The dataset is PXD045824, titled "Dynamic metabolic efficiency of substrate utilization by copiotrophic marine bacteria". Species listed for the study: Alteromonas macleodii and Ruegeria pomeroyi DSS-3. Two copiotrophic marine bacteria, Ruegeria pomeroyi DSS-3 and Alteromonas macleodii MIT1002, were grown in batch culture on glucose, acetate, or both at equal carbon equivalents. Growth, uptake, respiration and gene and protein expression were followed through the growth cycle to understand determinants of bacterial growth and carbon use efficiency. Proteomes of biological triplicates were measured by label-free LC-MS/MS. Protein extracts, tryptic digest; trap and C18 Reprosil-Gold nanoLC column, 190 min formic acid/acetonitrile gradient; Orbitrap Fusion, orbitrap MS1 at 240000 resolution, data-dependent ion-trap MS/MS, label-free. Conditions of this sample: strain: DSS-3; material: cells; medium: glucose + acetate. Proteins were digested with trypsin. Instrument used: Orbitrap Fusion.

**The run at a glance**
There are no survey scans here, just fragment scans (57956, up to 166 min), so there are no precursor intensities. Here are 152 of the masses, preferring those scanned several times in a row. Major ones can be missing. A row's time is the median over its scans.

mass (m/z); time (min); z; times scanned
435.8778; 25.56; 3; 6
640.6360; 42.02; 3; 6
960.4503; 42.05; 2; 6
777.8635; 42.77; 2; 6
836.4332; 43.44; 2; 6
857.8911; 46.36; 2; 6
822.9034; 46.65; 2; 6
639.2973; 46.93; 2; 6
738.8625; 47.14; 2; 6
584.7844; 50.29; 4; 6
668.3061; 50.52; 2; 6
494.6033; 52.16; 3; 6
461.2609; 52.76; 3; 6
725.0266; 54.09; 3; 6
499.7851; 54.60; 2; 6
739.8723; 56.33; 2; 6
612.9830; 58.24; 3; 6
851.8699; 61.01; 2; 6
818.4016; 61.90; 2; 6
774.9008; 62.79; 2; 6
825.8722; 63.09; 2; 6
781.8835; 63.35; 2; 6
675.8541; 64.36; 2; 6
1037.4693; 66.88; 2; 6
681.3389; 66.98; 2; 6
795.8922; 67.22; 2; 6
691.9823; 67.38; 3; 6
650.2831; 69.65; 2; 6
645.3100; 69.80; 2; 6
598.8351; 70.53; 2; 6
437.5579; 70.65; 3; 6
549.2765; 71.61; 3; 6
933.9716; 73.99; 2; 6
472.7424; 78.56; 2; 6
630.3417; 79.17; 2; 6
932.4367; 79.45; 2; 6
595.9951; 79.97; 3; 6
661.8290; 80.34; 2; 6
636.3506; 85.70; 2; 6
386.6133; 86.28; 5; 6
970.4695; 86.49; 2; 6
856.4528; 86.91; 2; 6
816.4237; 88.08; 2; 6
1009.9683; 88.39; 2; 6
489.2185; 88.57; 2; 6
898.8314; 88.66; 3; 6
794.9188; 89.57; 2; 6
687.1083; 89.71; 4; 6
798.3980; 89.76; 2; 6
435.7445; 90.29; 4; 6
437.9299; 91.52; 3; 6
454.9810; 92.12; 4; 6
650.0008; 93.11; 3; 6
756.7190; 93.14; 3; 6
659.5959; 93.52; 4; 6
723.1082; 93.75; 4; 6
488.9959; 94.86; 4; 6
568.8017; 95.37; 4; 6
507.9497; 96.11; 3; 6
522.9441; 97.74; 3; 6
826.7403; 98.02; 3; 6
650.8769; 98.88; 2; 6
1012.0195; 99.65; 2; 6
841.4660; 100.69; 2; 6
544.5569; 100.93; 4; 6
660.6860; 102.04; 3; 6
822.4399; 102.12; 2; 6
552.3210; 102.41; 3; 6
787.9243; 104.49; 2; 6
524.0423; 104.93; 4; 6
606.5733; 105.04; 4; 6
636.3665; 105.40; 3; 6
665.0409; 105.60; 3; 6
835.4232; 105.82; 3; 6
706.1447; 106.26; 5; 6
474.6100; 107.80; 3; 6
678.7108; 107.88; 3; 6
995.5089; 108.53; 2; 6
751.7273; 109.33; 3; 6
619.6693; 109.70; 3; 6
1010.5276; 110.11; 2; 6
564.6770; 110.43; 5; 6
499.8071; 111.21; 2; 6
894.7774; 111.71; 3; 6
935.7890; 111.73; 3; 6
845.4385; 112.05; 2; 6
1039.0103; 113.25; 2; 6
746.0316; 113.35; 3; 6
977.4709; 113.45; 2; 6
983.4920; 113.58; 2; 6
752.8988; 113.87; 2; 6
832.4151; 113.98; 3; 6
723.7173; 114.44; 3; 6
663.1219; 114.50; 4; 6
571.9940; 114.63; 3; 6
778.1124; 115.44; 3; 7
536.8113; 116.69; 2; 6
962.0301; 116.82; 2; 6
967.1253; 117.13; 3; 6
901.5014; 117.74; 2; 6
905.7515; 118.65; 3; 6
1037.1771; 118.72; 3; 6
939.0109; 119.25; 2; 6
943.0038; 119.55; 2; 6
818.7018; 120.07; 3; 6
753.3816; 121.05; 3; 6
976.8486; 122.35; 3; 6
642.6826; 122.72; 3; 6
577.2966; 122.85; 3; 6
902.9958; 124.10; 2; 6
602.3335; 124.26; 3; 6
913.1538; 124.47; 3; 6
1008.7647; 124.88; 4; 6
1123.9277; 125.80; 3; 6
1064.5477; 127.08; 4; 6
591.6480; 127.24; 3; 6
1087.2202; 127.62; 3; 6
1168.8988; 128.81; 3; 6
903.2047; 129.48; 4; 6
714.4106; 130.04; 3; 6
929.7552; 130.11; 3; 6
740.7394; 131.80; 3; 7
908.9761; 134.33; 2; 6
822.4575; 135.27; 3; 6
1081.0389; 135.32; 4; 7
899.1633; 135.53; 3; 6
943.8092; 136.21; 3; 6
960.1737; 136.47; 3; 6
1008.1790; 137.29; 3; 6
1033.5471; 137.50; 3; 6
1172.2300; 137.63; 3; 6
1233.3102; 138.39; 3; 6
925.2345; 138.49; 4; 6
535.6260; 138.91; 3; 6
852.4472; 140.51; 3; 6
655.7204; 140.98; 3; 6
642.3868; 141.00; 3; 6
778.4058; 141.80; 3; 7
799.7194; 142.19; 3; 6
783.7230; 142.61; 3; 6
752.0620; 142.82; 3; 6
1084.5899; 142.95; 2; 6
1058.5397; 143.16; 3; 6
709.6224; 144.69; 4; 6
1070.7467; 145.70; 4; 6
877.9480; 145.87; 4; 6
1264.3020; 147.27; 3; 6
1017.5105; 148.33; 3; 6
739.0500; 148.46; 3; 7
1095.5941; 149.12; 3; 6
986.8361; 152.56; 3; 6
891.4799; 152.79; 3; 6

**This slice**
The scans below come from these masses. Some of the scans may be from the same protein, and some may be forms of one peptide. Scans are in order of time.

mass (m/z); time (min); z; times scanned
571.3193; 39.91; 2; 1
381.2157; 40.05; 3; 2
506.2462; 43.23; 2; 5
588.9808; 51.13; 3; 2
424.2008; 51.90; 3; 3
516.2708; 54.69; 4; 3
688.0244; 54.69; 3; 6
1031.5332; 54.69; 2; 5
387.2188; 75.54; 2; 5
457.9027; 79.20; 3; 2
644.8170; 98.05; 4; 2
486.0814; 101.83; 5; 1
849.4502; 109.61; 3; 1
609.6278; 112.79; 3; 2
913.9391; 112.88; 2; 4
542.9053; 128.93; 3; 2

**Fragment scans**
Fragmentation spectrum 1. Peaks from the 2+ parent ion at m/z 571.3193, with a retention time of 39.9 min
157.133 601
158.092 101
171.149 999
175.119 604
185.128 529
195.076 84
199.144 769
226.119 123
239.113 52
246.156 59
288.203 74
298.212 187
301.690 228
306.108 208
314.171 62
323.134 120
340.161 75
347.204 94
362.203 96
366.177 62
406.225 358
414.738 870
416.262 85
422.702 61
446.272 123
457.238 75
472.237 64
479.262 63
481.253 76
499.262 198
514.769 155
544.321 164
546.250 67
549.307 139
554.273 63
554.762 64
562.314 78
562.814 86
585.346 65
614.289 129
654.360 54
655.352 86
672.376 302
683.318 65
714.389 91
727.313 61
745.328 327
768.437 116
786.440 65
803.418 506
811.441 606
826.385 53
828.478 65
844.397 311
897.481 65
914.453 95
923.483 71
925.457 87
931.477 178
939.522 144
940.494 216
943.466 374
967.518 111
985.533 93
Possible identities:
1) ALEPERVTAR - secure
From: Large ribosomal subunit protein uL16 (rplP, Q5LW55)
Fragment matches: 175.119: y1+, 246.156: y2+, 347.204: y3+, 446.272: y4+, 301.690: y5++, 414.738: y7++, 479.262: y8++, 185.128: b2+, 314.171: b3+, 967.518: b9+, 158.092: y1-NH3+, 585.346: y5-NH3+, 714.389: y6-NH3+, 811.441: y7-NH3+, 406.225: y7-NH3++, 157.133: a2+, 939.522: a9+, 562.314: p-H2O++, 654.360: internal PERVTA, 562.814: p-H2O++ iso1
Likely co-fragmented peptide: VVVVMDHTNK, charge 2, m/z 571.30; its peaks: 199.144: b2+, 298.212: b3+, 362.203: y3+, 499.262: y4+, 614.289: y5+, 745.328: y6+, 844.397: y7+, 943.466: y8+

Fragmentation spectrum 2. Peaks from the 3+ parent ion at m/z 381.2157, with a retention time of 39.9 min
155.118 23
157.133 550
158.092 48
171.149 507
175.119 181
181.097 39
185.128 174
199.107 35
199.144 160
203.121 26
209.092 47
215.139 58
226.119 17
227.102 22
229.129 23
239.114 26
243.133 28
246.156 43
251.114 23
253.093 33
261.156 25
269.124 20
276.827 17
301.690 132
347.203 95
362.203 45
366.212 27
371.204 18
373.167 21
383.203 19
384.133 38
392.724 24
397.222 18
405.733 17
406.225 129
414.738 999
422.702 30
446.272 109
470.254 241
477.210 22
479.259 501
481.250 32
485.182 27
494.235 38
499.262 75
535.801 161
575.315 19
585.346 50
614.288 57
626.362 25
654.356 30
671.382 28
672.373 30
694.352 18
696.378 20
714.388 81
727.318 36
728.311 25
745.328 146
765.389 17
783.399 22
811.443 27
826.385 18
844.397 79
The same neutral mass as scan 1, at another charge and at about the same time. Shared peaks include that scan's b2+, y1+, y2+, y3+, y4+, y5++, y7++ and y8++.
Possible identities:
1) ALEPERVTAR - secure
From: Large ribosomal subunit protein uL16 (rplP, Q5LW55)
Fragment matches: 175.119: y1+, 246.156: y2+, 347.203: y3+, 446.272: y4+, 301.690: y5++, 366.212: y6++, 414.738: y7++, 276.827: y7+++, 479.259: y8++, 535.801: y9++, 185.128: b2+, 158.092: y1-NH3+, 229.129: y2-NH3+, 585.346: y5-NH3+, 714.388: y6-NH3+, 811.443: y7-NH3+, 405.733: y7-H2O++, 406.225: y7-NH3++, 470.254: y8-H2O++, 157.133: a2+, 199.107: internal EP-CO, 209.092: internal EP-H2O, 215.139: internal LE-CO, 227.102: internal EP, 243.133: internal LE, 383.203: internal PER, 654.356: internal PERVTA
Likely co-fragmented peptide: VVVVMDHTNK, charge 3, m/z 381.21; its peaks: 199.144: b2+, 261.156: y2+, 362.203: y3+, 499.262: y4+, 614.288: y5+, 745.328: y6+, 844.397: y7+

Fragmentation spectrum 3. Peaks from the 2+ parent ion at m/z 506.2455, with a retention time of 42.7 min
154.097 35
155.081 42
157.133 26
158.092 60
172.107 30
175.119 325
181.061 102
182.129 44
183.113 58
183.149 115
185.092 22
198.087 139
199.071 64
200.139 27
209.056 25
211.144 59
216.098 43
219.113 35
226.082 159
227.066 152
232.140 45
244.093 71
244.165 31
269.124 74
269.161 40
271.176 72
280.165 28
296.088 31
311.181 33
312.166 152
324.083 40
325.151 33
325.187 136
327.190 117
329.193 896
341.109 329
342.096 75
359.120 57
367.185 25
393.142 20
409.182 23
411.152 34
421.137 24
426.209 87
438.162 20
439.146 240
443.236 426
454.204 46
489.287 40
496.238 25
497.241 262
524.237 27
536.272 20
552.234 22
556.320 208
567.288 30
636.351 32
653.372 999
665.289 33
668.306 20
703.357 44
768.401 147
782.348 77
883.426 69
Possible identities:
1) QDDPLNPGR - secure
From: Uncharacterized protein (SPO2231, Q5LR98)
Fragment matches: 175.119: y1+, 232.140: y2+, 329.193: y3+, 443.236: y4+, 556.320: y5+, 653.372: y6+, 327.190: y6++, 768.401: y7+, 883.426: y8+, 244.093: b2+, 359.120: b3+, 158.092: y1-NH3+, 311.181: y3-H2O+, 312.166: y3-NH3+, 426.209: y4-NH3+, 636.351: y6-NH3+, 226.082: b2-H2O+, 227.066: b2-NH3+, 341.109: b3-H2O+, 342.096: b3-NH3+, 438.162: b4-H2O+, 439.146: b4-NH3+, 552.234: b5-NH3+, 665.289: b6-H2O+, 216.098: a2+, 497.241: p-H2O++, 155.081: internal PG, 183.149: internal PL-CO, 211.144: internal PL, 269.124: internal NPG, 325.187: internal PLN

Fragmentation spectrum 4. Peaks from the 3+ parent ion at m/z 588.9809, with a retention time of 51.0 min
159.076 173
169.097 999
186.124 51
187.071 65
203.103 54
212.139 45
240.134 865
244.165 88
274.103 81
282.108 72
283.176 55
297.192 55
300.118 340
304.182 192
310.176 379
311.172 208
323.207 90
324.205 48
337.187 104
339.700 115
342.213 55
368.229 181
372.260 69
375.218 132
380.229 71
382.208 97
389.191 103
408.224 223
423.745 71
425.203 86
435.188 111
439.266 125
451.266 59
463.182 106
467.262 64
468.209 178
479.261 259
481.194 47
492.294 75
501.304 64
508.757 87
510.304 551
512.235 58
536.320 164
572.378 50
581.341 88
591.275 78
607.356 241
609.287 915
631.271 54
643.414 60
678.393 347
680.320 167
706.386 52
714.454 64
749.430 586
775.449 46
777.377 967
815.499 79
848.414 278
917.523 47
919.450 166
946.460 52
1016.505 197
Possible identities:
1) AAKPAAPAAPAAPAPSDYK - secure
From: Uncharacterized protein (SPO2231, Q5LR98)
Fragment matches: 310.176: y2+, 425.203: y3+, 512.235: y4+, 609.287: y5+, 680.320: y6+, 777.377: y7+, 389.191: y7++, 848.414: y8+, 919.450: y9+, 1016.505: y10+, 508.757: y10++, 368.229: b4+, 439.266: b5+, 510.304: b6+, 607.356: b7+, 304.182: b7++, 678.393: b8+, 339.700: b8++, 749.430: b9+, 375.218: b9++, 423.745: b10++, 917.523: b11+, 591.275: y5-H2O+, 492.294: b6-H2O+, 169.097: internal PA, 240.134: internal PAA, 282.108: internal PSD-H2O, 297.192: internal AKP, 300.118: internal PSD, 311.172: internal AAPA, 337.187: internal PAAP, 408.224: internal PAAPA, 463.182: internal PSDY, 468.209: internal PAPSD, 479.261: internal PAAPAA, 631.271: internal PAPSDY

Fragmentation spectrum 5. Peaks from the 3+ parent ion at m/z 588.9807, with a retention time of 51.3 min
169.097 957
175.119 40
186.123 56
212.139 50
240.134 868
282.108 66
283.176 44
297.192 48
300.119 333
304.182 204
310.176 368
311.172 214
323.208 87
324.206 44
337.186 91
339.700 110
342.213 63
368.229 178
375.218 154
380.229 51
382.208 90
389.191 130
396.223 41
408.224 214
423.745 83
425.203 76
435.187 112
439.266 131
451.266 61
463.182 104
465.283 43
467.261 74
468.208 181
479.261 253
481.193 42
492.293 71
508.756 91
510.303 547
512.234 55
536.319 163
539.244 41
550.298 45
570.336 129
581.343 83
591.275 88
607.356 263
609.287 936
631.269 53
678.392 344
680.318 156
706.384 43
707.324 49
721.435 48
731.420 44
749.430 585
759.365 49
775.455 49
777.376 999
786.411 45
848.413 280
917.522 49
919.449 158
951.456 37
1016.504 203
The same precursor as scan 4 and at about the same time. Shared peaks include scan 4's y5+, y6+, y7+, y7++, y8+, y9+, y10+ and y10++.
Possible identities:
1) AAKPAAPAAPAAPAPSDYK - secure
From: Uncharacterized protein (SPO2231, Q5LR98)
Fragment matches: 310.176: y2+, 425.203: y3+, 512.234: y4+, 609.287: y5+, 680.318: y6+, 777.376: y7+, 389.191: y7++, 848.413: y8+, 919.449: y9+, 1016.504: y10+, 508.756: y10++, 368.229: b4+, 439.266: b5+, 510.303: b6+, 607.356: b7+, 304.182: b7++, 678.392: b8+, 339.700: b8++, 749.430: b9+, 375.218: b9++, 423.745: b10++, 917.522: b11+, 591.275: y5-H2O+, 759.365: y7-H2O+, 492.293: b6-H2O+, 731.420: b9-H2O+, 721.435: a9+, 169.097: internal PA, 240.134: internal PAA, 282.108: internal PSD-H2O, 297.192: internal AKP, 300.119: internal PSD, 311.172: internal AAPA, 337.186: internal PAAP, 408.224: internal PAAPA, 463.182: internal PSDY, 468.208: internal PAPSD, 479.261: internal PAAPAA, 631.269: internal PAPSDY

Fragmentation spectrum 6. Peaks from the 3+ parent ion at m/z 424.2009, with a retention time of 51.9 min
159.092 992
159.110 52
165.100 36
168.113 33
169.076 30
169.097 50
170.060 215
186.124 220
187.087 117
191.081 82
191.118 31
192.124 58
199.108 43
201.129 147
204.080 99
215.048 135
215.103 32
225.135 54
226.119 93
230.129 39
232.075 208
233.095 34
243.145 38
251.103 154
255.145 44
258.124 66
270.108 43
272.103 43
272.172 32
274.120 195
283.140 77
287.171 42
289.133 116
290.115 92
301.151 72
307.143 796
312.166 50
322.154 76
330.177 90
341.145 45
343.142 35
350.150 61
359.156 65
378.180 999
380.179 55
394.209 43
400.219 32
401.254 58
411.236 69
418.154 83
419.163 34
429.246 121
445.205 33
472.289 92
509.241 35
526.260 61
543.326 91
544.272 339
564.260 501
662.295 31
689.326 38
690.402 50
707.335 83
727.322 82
Possible identities:
1) GKGSVDYWAC(cam)K - secure
From: Large ribosomal subunit protein uL16 (rplP, Q5LW55)
Fragment matches: 307.143: y2+, 378.180: y3+, 564.260: y4+, 727.322: y5+, 186.124: b2+, 243.145: b3+, 330.177: b4+, 429.246: b5+, 544.272: b6+, 707.335: b7+, 289.133: y2-H2O+, 290.115: y2-NH3+, 274.120: y4-NH3++, 168.113: b2-H2O+, 169.097: b2-NH3+, 225.135: b3-H2O+, 226.119: b3-NH3+, 312.166: b4-H2O+, 411.236: b5-H2O+, 526.260: b6-H2O+, 689.326: b7-H2O+, 401.254: a5+, 204.080: internal AC(cam)-CO, 215.103: internal VD, 230.129: internal WA-CO, 232.075: internal AC(cam), 258.124: internal WA, 322.154: internal YW-CO, 350.150: internal YW, 359.156: internal GSVD, 418.154: internal WAC(cam), 159.092: immonium W

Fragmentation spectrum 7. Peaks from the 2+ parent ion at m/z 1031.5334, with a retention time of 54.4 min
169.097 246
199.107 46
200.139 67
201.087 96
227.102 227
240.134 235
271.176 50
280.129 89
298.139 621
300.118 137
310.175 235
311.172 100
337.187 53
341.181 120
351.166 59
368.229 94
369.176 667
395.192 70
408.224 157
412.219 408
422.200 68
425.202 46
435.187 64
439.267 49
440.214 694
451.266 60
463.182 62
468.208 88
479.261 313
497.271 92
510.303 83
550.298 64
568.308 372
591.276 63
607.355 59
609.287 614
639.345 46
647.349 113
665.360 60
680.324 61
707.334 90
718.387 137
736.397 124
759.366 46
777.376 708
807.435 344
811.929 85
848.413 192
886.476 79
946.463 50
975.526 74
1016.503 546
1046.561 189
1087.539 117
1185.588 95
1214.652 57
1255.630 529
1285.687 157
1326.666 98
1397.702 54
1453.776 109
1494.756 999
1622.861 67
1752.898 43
Compared with scan 4, this peptide measures about 297.13 Da heavier. Shared peaks include that scan's y2+, y3+, y5+, y6+, y7+, y8+ and y10+. Shifted by that mass: scan 4's b4+ to 665.360 (b7+ here), b5+ to 736.397 (b8+ here), b6+ to 807.435 (b9+ here), b8+ to 975.526 (b11+ here), b9+ to 1046.561 (b12+ here).
Possible identities:
1) APEAAKPAAPAAPAAPAPSDYK - secure
From: Uncharacterized protein (SPO2231, Q5LR98)
Fragment matches: 310.175: y2+, 425.202: y3+, 609.287: y5+, 680.324: y6+, 777.376: y7+, 848.413: y8+, 1016.503: y10+, 1087.539: y11+, 1255.630: y13+, 1326.666: y14+, 1397.702: y15+, 1494.756: y16+, 1622.861: y17+, 811.929: y17++, 169.097: b2+, 298.139: b3+, 369.176: b4+, 440.214: b5+, 568.308: b6+, 665.360: b7+, 736.397: b8+, 807.435: b9+, 975.526: b11+, 1046.561: b12+, 1214.652: b14+, 1285.687: b15+, 1453.776: b17+, 1752.898: b20+, 591.276: y5-H2O+, 759.366: y7-H2O+, 280.129: b3-H2O+, 351.166: b4-H2O+, 422.200: b5-H2O+, 550.298: b6-H2O+, 647.349: b7-H2O+, 718.387: b8-H2O+, 886.476: b10-H2O+, 479.261: b11-H2O++, 341.181: a4+, 412.219: a5+, 199.107: internal PE-CO, 200.139: internal AK, 201.087: internal EA, 227.102: internal PE, 240.134: internal PAA, 271.176: internal AAK, 300.118: internal PSD, 311.172: internal AAPA, 337.187: internal PAAP, 368.229: internal AAKP, 408.224: internal PAAPA, 463.182: internal PSDY, 468.208: internal PAPSD, 497.271: internal PEAAK

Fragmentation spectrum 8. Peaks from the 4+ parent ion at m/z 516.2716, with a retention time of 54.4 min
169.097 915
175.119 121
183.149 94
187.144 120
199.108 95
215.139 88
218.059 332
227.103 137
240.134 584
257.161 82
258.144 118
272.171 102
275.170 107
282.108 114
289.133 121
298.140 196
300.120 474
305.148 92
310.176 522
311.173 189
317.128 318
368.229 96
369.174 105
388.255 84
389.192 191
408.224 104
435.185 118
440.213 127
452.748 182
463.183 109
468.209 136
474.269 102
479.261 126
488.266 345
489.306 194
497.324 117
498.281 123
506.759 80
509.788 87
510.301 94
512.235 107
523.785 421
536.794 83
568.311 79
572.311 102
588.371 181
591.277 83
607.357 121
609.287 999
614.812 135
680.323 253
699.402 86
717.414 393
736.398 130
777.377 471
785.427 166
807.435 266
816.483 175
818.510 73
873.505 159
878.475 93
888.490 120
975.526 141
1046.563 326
Same neutral mass as scan 7, in a different charge state and at about the same time. Recurring here: scan 7's b8+, b9+, b11+, b12+, y2+, y5+, y6+ and y7+.
Possible identities:
1) APEAAKPAAPAAPAAPAPSDYK - secure
From: Uncharacterized protein (SPO2231, Q5LR98)
Fragment matches: 310.176: y2+, 512.235: y4+, 609.287: y5+, 305.148: y5++, 680.323: y6+, 777.377: y7+, 389.192: y7++, 169.097: b2+, 298.140: b3+, 369.174: b4+, 440.213: b5+, 568.311: b6+, 736.398: b8+, 807.435: b9+, 452.748: b10++, 975.526: b11+, 488.266: b11++, 1046.563: b12+, 523.785: b12++, 572.311: b13++, 591.277: y5-H2O+, 479.261: b11-H2O++, 199.108: internal PE-CO, 227.103: internal PE, 240.134: internal PAA, 282.108: internal PSD-H2O, 300.120: internal PSD, 311.173: internal AAPA, 368.229: internal AAKP, 408.224: internal PAAPA, 463.183: internal PSDY, 468.209: internal PAPSD
Likely co-fragmented peptide: C(cam)GVEVTLQK, charge 2, m/z 517.27; its peaks: 218.059: b2+, 275.170: y2+, 317.128: b3+, 388.255: y3+, 489.306: y4+, 588.371: y5+, 717.414: y6+, 816.483: y7+, 873.505: y8+

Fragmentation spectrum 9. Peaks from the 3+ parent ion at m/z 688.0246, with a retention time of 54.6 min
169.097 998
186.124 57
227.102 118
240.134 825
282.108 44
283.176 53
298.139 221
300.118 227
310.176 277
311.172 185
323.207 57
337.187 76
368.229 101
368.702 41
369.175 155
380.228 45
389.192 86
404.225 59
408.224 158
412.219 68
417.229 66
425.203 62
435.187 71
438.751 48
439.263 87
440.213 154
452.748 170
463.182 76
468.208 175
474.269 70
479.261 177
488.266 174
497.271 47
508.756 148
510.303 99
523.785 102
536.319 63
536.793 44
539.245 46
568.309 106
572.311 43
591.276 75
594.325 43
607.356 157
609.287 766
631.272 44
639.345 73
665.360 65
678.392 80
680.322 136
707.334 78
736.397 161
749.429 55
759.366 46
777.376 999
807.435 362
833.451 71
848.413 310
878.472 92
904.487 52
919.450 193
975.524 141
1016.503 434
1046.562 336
The same neutral mass as scan 7, at another charge and at about the same time. The peaks in common include scan 7's b12+, y2+, y3+, y5+, y6+, y7+, y8+ and y10+.
Possible identities:
1) APEAAKPAAPAAPAAPAPSDYK - secure
From: Uncharacterized protein (SPO2231, Q5LR98)
Fragment matches: 310.176: y2+, 425.203: y3+, 609.287: y5+, 680.322: y6+, 777.376: y7+, 389.192: y7++, 848.413: y8+, 919.450: y9+, 1016.503: y10+, 508.756: y10++, 169.097: b2+, 298.139: b3+, 369.175: b4+, 440.213: b5+, 568.309: b6+, 665.360: b7+, 736.397: b8+, 368.702: b8++, 807.435: b9+, 404.225: b9++, 904.487: b10+, 452.748: b10++, 975.524: b11+, 488.266: b11++, 1046.562: b12+, 523.785: b12++, 572.311: b13++, 591.276: y5-H2O+, 759.366: y7-H2O+, 479.261: b11-H2O++, 412.219: a5+, 227.102: internal PE, 240.134: internal PAA, 282.108: internal PSD-H2O, 300.118: internal PSD, 311.172: internal AAPA, 337.187: internal PAAP, 368.229: internal AAKP, 408.224: internal PAAPA, 463.182: internal PSDY, 468.208: internal PAPSD, 497.271: internal PEAAK, 594.325: internal PEAAKP, 631.272: internal PAPSDY

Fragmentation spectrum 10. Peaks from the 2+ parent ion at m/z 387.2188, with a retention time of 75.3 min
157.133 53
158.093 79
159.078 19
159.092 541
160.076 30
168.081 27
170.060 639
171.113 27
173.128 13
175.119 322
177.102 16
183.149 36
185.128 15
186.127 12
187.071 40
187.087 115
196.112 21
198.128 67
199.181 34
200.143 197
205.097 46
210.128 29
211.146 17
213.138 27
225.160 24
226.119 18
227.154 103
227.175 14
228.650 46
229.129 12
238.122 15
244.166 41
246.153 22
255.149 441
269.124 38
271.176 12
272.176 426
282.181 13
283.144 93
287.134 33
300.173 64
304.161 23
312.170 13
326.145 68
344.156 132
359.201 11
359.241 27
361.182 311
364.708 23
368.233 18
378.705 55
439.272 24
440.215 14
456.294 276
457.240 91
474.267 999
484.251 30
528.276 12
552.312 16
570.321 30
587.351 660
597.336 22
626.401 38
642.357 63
Possible identities: no peptide assigned

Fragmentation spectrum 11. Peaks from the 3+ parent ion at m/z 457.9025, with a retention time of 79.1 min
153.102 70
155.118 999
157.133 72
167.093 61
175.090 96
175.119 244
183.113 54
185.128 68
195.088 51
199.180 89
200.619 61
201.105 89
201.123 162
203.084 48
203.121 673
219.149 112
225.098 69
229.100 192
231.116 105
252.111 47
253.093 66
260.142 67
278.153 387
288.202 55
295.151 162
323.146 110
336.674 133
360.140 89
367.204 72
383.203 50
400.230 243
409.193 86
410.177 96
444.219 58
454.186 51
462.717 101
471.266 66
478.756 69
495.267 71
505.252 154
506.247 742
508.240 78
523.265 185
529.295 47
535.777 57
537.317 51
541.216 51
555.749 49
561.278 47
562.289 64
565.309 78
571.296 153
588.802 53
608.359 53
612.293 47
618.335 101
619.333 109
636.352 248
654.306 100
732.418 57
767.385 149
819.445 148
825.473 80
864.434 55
Possible identities:
1) VMAGGHSLIPMMK - secure
From: Carbon monoxide dehydrogenase, medium subunit (coxM, Q5LQT7)
Fragment matches: 278.153: y2+, 409.193: y3+, 506.247: y4+, 619.333: y5+, 732.418: y6+, 819.445: y7+, 478.756: y8++, 535.777: y10++, 571.296: y11++, 231.116: b2+, 260.142: y2-H2O+, 562.289: y11-H2O++, 203.121: a2+, 252.111: internal GGH, 323.146: internal AGGH, 360.140: internal PMM

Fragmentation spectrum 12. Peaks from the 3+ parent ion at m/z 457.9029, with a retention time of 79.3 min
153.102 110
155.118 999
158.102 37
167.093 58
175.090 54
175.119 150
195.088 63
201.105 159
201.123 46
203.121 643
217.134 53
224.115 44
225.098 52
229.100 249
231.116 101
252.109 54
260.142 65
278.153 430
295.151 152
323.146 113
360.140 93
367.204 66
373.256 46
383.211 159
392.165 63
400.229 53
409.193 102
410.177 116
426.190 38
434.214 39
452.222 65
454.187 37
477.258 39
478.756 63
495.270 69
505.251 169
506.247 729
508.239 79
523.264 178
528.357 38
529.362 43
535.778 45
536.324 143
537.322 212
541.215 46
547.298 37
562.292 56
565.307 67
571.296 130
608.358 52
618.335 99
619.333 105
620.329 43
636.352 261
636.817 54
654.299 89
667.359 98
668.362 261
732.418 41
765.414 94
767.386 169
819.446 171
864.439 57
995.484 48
The same precursor as scan 11 and at about the same time. Shared peaks include that scan's y3+, y4+, y5+, y6+, y7+, y8++, y10++ and y11++.
Possible identities:
1) VMAGGHSLIPMMK - secure
From: Carbon monoxide dehydrogenase, medium subunit (coxM, Q5LQT7)
Fragment matches: 278.153: y2+, 409.193: y3+, 506.247: y4+, 619.333: y5+, 732.418: y6+, 819.446: y7+, 478.756: y8++, 535.778: y10++, 571.296: y11++, 636.817: y12++, 231.116: b2+, 260.142: y2-H2O+, 392.165: y3-NH3+, 562.292: y11-H2O++, 203.121: a2+, 452.222: p-NH3+++, 252.109: internal GGH, 323.146: internal AGGH, 360.140: internal PMM

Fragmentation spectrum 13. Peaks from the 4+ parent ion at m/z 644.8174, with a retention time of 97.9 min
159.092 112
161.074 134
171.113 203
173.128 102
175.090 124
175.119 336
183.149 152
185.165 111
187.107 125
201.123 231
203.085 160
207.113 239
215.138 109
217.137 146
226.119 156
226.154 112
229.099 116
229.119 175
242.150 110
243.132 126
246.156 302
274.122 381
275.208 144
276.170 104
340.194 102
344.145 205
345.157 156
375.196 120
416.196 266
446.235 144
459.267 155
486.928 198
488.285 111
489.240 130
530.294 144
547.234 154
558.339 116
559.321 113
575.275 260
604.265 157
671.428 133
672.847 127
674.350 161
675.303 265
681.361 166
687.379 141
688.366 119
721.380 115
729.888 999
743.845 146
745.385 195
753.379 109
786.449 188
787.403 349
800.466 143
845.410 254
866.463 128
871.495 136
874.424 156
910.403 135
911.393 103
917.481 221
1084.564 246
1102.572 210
Possible identities:
1) AAMAAMLDDIDPTEDNRGPVAFKK - probable
From: Carbon monoxide dehydrogenase, medium subunit (coxM, Q5LQT7)
Fragment matches: 275.208: y2+, 681.361: y12++, 729.888: y13++, 486.928: y13+++, 787.403: y14++, 274.122: b3+, 345.157: b4+, 416.196: b5+, 547.234: b6+, 672.847: y12-NH3++, 721.380: y13-NH3++, 344.145: internal LDD
Likely co-fragmented peptide: AYKLEEVAADKAAKPLEAVEAEAR, charge 4, m/z 643.84; its peaks: 175.119: y1+, 246.156: y2+, 375.196: y3+, 446.235: y4+, 575.275: y5+, 674.350: y6+, 745.385: y7+, 874.424: y8+, 1084.564: y10+

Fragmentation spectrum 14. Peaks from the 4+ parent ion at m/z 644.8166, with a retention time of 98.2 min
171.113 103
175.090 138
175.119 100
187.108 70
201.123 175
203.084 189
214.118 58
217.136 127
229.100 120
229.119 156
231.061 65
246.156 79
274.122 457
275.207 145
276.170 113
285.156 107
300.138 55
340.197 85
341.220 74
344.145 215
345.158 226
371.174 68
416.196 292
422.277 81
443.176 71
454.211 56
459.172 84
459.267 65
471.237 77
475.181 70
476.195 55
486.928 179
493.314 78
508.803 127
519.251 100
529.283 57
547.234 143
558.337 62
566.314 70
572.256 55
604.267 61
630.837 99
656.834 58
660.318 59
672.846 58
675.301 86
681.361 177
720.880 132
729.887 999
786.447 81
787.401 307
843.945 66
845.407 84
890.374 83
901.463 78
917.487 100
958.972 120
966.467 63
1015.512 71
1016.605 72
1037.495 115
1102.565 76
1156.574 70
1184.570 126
The same precursor as scan 13 and at about the same time. Shared peaks include that scan's b4+, b5+, b6+, y2+, y12++, y13++, y13+++ and y14++.
Possible identities:
1) AAMAAMLDDIDPTEDNRGPVAFKK - secure
From: Carbon monoxide dehydrogenase, medium subunit (coxM, Q5LQT7)
Fragment matches: 275.207: y2+, 422.277: y3+, 493.314: y4+, 1016.605: y9+, 508.803: y9++, 566.314: y10++, 630.837: y11++, 681.361: y12++, 729.887: y13++, 486.928: y13+++, 787.401: y14++, 843.945: y15++, 901.463: y16++, 958.972: y17++, 1015.512: y18++, 274.122: b3+, 345.158: b4+, 416.196: b5+, 547.234: b6+, 660.318: b7+, 890.374: b9+, 672.846: y12-NH3++, 720.880: y13-H2O++, 171.113: internal VA, 175.090: internal AM-CO, 201.123: internal LD-CO, 203.084: internal AM, 229.119: internal LD, 231.061: internal DD, 276.170: internal FK, 344.145: internal LDD, 443.176: internal DPTE, 459.172: internal DDID

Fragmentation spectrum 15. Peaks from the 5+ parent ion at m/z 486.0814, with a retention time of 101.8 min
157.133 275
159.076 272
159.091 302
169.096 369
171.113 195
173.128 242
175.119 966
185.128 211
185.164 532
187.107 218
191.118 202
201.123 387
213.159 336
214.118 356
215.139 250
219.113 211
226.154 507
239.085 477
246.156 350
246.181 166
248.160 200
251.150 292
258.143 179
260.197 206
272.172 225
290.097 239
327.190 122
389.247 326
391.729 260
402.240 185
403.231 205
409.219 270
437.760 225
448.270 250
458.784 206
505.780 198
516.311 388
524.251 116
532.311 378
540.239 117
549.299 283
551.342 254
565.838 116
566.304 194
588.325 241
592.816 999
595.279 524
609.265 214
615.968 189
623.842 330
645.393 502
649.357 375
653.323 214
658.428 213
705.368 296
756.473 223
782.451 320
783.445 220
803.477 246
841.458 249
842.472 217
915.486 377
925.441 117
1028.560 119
Possible identities:
1) AAAPKPKPPASILSSDLHITGNIK - probable
From: Uncharacterized protein (SPO2231, Q5LR98)
Fragment matches: 260.197: y2+, 532.311: y5+, 645.393: y6+, 782.451: y7+, 391.729: y7++, 448.270: y8++, 505.780: y9++, 549.299: y10++, 592.816: y11++, 649.357: y12++, 588.325: y17+++, 214.118: b3+, 258.143: y5-NH3++, 290.097: internal SSD, 409.219: internal HITG

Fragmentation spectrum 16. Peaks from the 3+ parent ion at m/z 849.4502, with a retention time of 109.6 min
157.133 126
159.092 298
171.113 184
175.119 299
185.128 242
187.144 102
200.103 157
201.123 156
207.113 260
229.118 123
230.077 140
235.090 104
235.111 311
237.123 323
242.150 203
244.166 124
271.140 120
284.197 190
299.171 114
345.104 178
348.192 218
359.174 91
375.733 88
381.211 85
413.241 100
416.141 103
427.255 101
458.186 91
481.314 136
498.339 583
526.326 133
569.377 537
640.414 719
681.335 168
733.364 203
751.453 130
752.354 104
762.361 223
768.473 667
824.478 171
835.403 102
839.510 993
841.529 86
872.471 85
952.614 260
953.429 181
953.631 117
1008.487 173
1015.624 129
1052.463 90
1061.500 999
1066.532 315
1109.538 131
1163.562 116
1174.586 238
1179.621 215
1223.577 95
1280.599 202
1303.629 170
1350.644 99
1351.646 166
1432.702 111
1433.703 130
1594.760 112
Possible identities:
1) IGAMVTQHDIIDNDALAQAAPILR - secure
From: Carbon monoxide dehydrogenase, medium subunit (coxM, Q5LQT7)
Fragment matches: 175.119: y1+, 498.339: y4+, 569.377: y5+, 640.414: y6+, 768.473: y7+, 839.510: y8+, 171.113: b2+, 242.150: b3+, 1066.532: b10+, 1179.621: b11+, 762.361: b14++, 1594.760: b15+, 481.314: y4-NH3+, 751.453: y7-NH3+, 271.140: internal AQA, 345.104: internal DND, 359.174: internal GAMV, 416.141: internal DNDA, 458.186: internal IDND

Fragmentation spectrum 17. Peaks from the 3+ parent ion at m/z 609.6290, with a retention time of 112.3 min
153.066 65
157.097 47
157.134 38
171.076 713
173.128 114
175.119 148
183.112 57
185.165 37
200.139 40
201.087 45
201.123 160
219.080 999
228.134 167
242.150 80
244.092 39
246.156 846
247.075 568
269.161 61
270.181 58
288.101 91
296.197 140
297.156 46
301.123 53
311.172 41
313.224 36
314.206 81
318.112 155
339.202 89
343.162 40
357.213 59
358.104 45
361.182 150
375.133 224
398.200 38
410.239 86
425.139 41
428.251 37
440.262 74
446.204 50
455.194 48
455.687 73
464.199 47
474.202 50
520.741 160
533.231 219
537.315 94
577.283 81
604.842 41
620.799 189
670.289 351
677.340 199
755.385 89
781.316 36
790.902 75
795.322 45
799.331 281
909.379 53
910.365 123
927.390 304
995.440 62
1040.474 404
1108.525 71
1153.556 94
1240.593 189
Possible identities:
1) DMAGVLSILQEHGDDAR - secure
From: Carbon monoxide dehydrogenase, medium subunit (coxM, Q5LQT7)
Fragment matches: 175.119: y1+, 246.156: y2+, 361.182: y3+, 533.231: y5+, 670.289: y6+, 799.331: y7+, 927.390: y8+, 464.199: y8++, 1040.474: y9+, 520.741: y9++, 1153.556: y10+, 577.283: y10++, 1240.593: y11+, 620.799: y11++, 677.340: y12++, 755.385: y14++, 790.902: y15++, 247.075: b2+, 318.112: b3+, 375.133: b4+, 474.202: b5+, 781.316: y7-H2O+, 909.379: y8-H2O+, 910.365: y8-NH3+, 455.194: y8-H2O++, 455.687: y8-NH3++, 219.080: a2+, 446.204: a5+, 157.097: internal GV, 173.128: internal LS-CO, 183.112: internal LS-H2O, 201.123: internal LS, 228.134: internal AGV, 242.150: internal LQ, 270.181: internal GVL, 296.197: internal LSI-H2O, 314.206: internal LSI, 357.213: internal GVLS, 425.139: internal HGDD

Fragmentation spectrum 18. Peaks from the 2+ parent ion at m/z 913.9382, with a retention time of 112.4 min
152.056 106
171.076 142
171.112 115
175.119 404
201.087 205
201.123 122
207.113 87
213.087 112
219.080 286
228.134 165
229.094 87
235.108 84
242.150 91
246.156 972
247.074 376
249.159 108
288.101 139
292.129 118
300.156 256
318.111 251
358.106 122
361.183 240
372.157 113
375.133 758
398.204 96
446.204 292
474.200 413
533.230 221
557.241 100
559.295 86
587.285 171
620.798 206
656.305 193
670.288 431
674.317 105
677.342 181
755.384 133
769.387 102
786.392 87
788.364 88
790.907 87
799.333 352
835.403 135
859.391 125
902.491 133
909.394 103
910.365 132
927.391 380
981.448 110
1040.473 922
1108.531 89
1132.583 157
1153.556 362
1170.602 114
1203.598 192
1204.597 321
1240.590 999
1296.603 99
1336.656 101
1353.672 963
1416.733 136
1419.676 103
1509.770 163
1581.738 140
Same neutral mass as scan 17, in a different charge state and at about the same time. The peaks in common include that scan's y8+, y9+, y10+, y11+, y11++, y12++, y14++ and y15++.
Possible identities:
1) DMAGVLSILQEHGDDAR - secure
From: Carbon monoxide dehydrogenase, medium subunit (coxM, Q5LQT7)
Fragment matches: 175.119: y1+, 246.156: y2+, 361.183: y3+, 533.230: y5+, 670.288: y6+, 799.333: y7+, 927.391: y8+, 1040.473: y9+, 1153.556: y10+, 1240.590: y11+, 620.798: y11++, 1353.672: y12+, 677.342: y12++, 1509.770: y14+, 755.384: y14++, 790.907: y15++, 247.074: b2+, 318.111: b3+, 375.133: b4+, 474.200: b5+, 587.285: b6+, 674.317: b7+, 910.365: y8-NH3+, 1336.656: y12-NH3+, 656.305: b7-H2O+, 769.387: b8-H2O+, 219.080: a2+, 446.204: a5+, 201.123: internal LS, 228.134: internal AGV, 242.150: internal LQ

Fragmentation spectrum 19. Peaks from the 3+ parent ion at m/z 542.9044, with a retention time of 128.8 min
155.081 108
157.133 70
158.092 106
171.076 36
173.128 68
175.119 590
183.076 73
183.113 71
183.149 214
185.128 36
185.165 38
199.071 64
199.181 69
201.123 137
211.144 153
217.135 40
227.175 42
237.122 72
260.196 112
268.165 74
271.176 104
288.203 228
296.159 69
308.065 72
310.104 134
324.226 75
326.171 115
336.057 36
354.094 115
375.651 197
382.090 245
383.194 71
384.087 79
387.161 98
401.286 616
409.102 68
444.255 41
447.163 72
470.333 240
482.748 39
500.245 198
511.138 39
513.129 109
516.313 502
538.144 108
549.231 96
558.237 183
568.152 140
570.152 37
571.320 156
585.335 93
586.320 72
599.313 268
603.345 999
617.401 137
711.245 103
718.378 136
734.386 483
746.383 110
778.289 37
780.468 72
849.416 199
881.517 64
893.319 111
Possible identities: unidentified
Part of the spectrum fits: DRDLVFTYFPILK, charge 3, m/z 542.97; its peaks: 260.196: y2+, 387.161: b3+, 470.333: y4+, 500.245: b4+, 599.313: b5+, 617.401: y5+, 746.383: b6+, 780.468: y6+, 881.517: y7+

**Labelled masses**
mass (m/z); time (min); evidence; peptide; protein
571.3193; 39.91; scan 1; ALEPERVTAR; rplP
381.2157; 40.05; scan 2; ALEPERVTAR; rplP
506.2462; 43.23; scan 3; QDDPLNPGR; Uncharacterized protein (Q5LR98)
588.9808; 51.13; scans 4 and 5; AAKPAAPAAPAAPAPSDYK; Uncharacterized protein (Q5LR98)
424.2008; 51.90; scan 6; GKGSVDYWAC(cam)K; rplP
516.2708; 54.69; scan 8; APEAAKPAAPAAPAAPAPSDYK; Uncharacterized protein (Q5LR98)
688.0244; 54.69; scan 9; APEAAKPAAPAAPAAPAPSDYK; Uncharacterized protein (Q5LR98)
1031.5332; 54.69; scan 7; APEAAKPAAPAAPAAPAPSDYK; Uncharacterized protein (Q5LR98)
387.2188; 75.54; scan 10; unknown; -
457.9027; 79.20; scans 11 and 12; VMAGGHSLIPMMK; coxM
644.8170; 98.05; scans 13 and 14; AAMAAMLDDIDPTEDNRGPVAFKK; coxM
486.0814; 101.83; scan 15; AAAPKPKPPASILSSDLHITGNIK; Uncharacterized protein (Q5LR98)
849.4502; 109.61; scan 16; IGAMVTQHDIIDNDALAQAAPILR; coxM
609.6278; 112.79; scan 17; DMAGVLSILQEHGDDAR; coxM
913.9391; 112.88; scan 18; DMAGVLSILQEHGDDAR; coxM
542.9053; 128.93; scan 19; unknown; -

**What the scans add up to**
- Scans 1, 2 and 6: 2 peptides of Large ribosomal subunit protein uL16 (rplP, Q5LW55). These scans cover residues 36-45 and 86-96 of its 137 residues.
- Scans 3, 4, 5, 7, 8, 9 and 15: 4 peptides of Uncharacterized protein (SPO2231, Q5LR98). These scans cover residues 14-59 and 143-151 of its 171 residues.
- Scans 11, 12, 13, 14, 16, 17 and 18: 4 peptides of Carbon monoxide dehydrogenase, medium subunit (coxM, Q5LQT7). These scans cover residues 13-42, 72-95 and 243-266 of its 284 residues.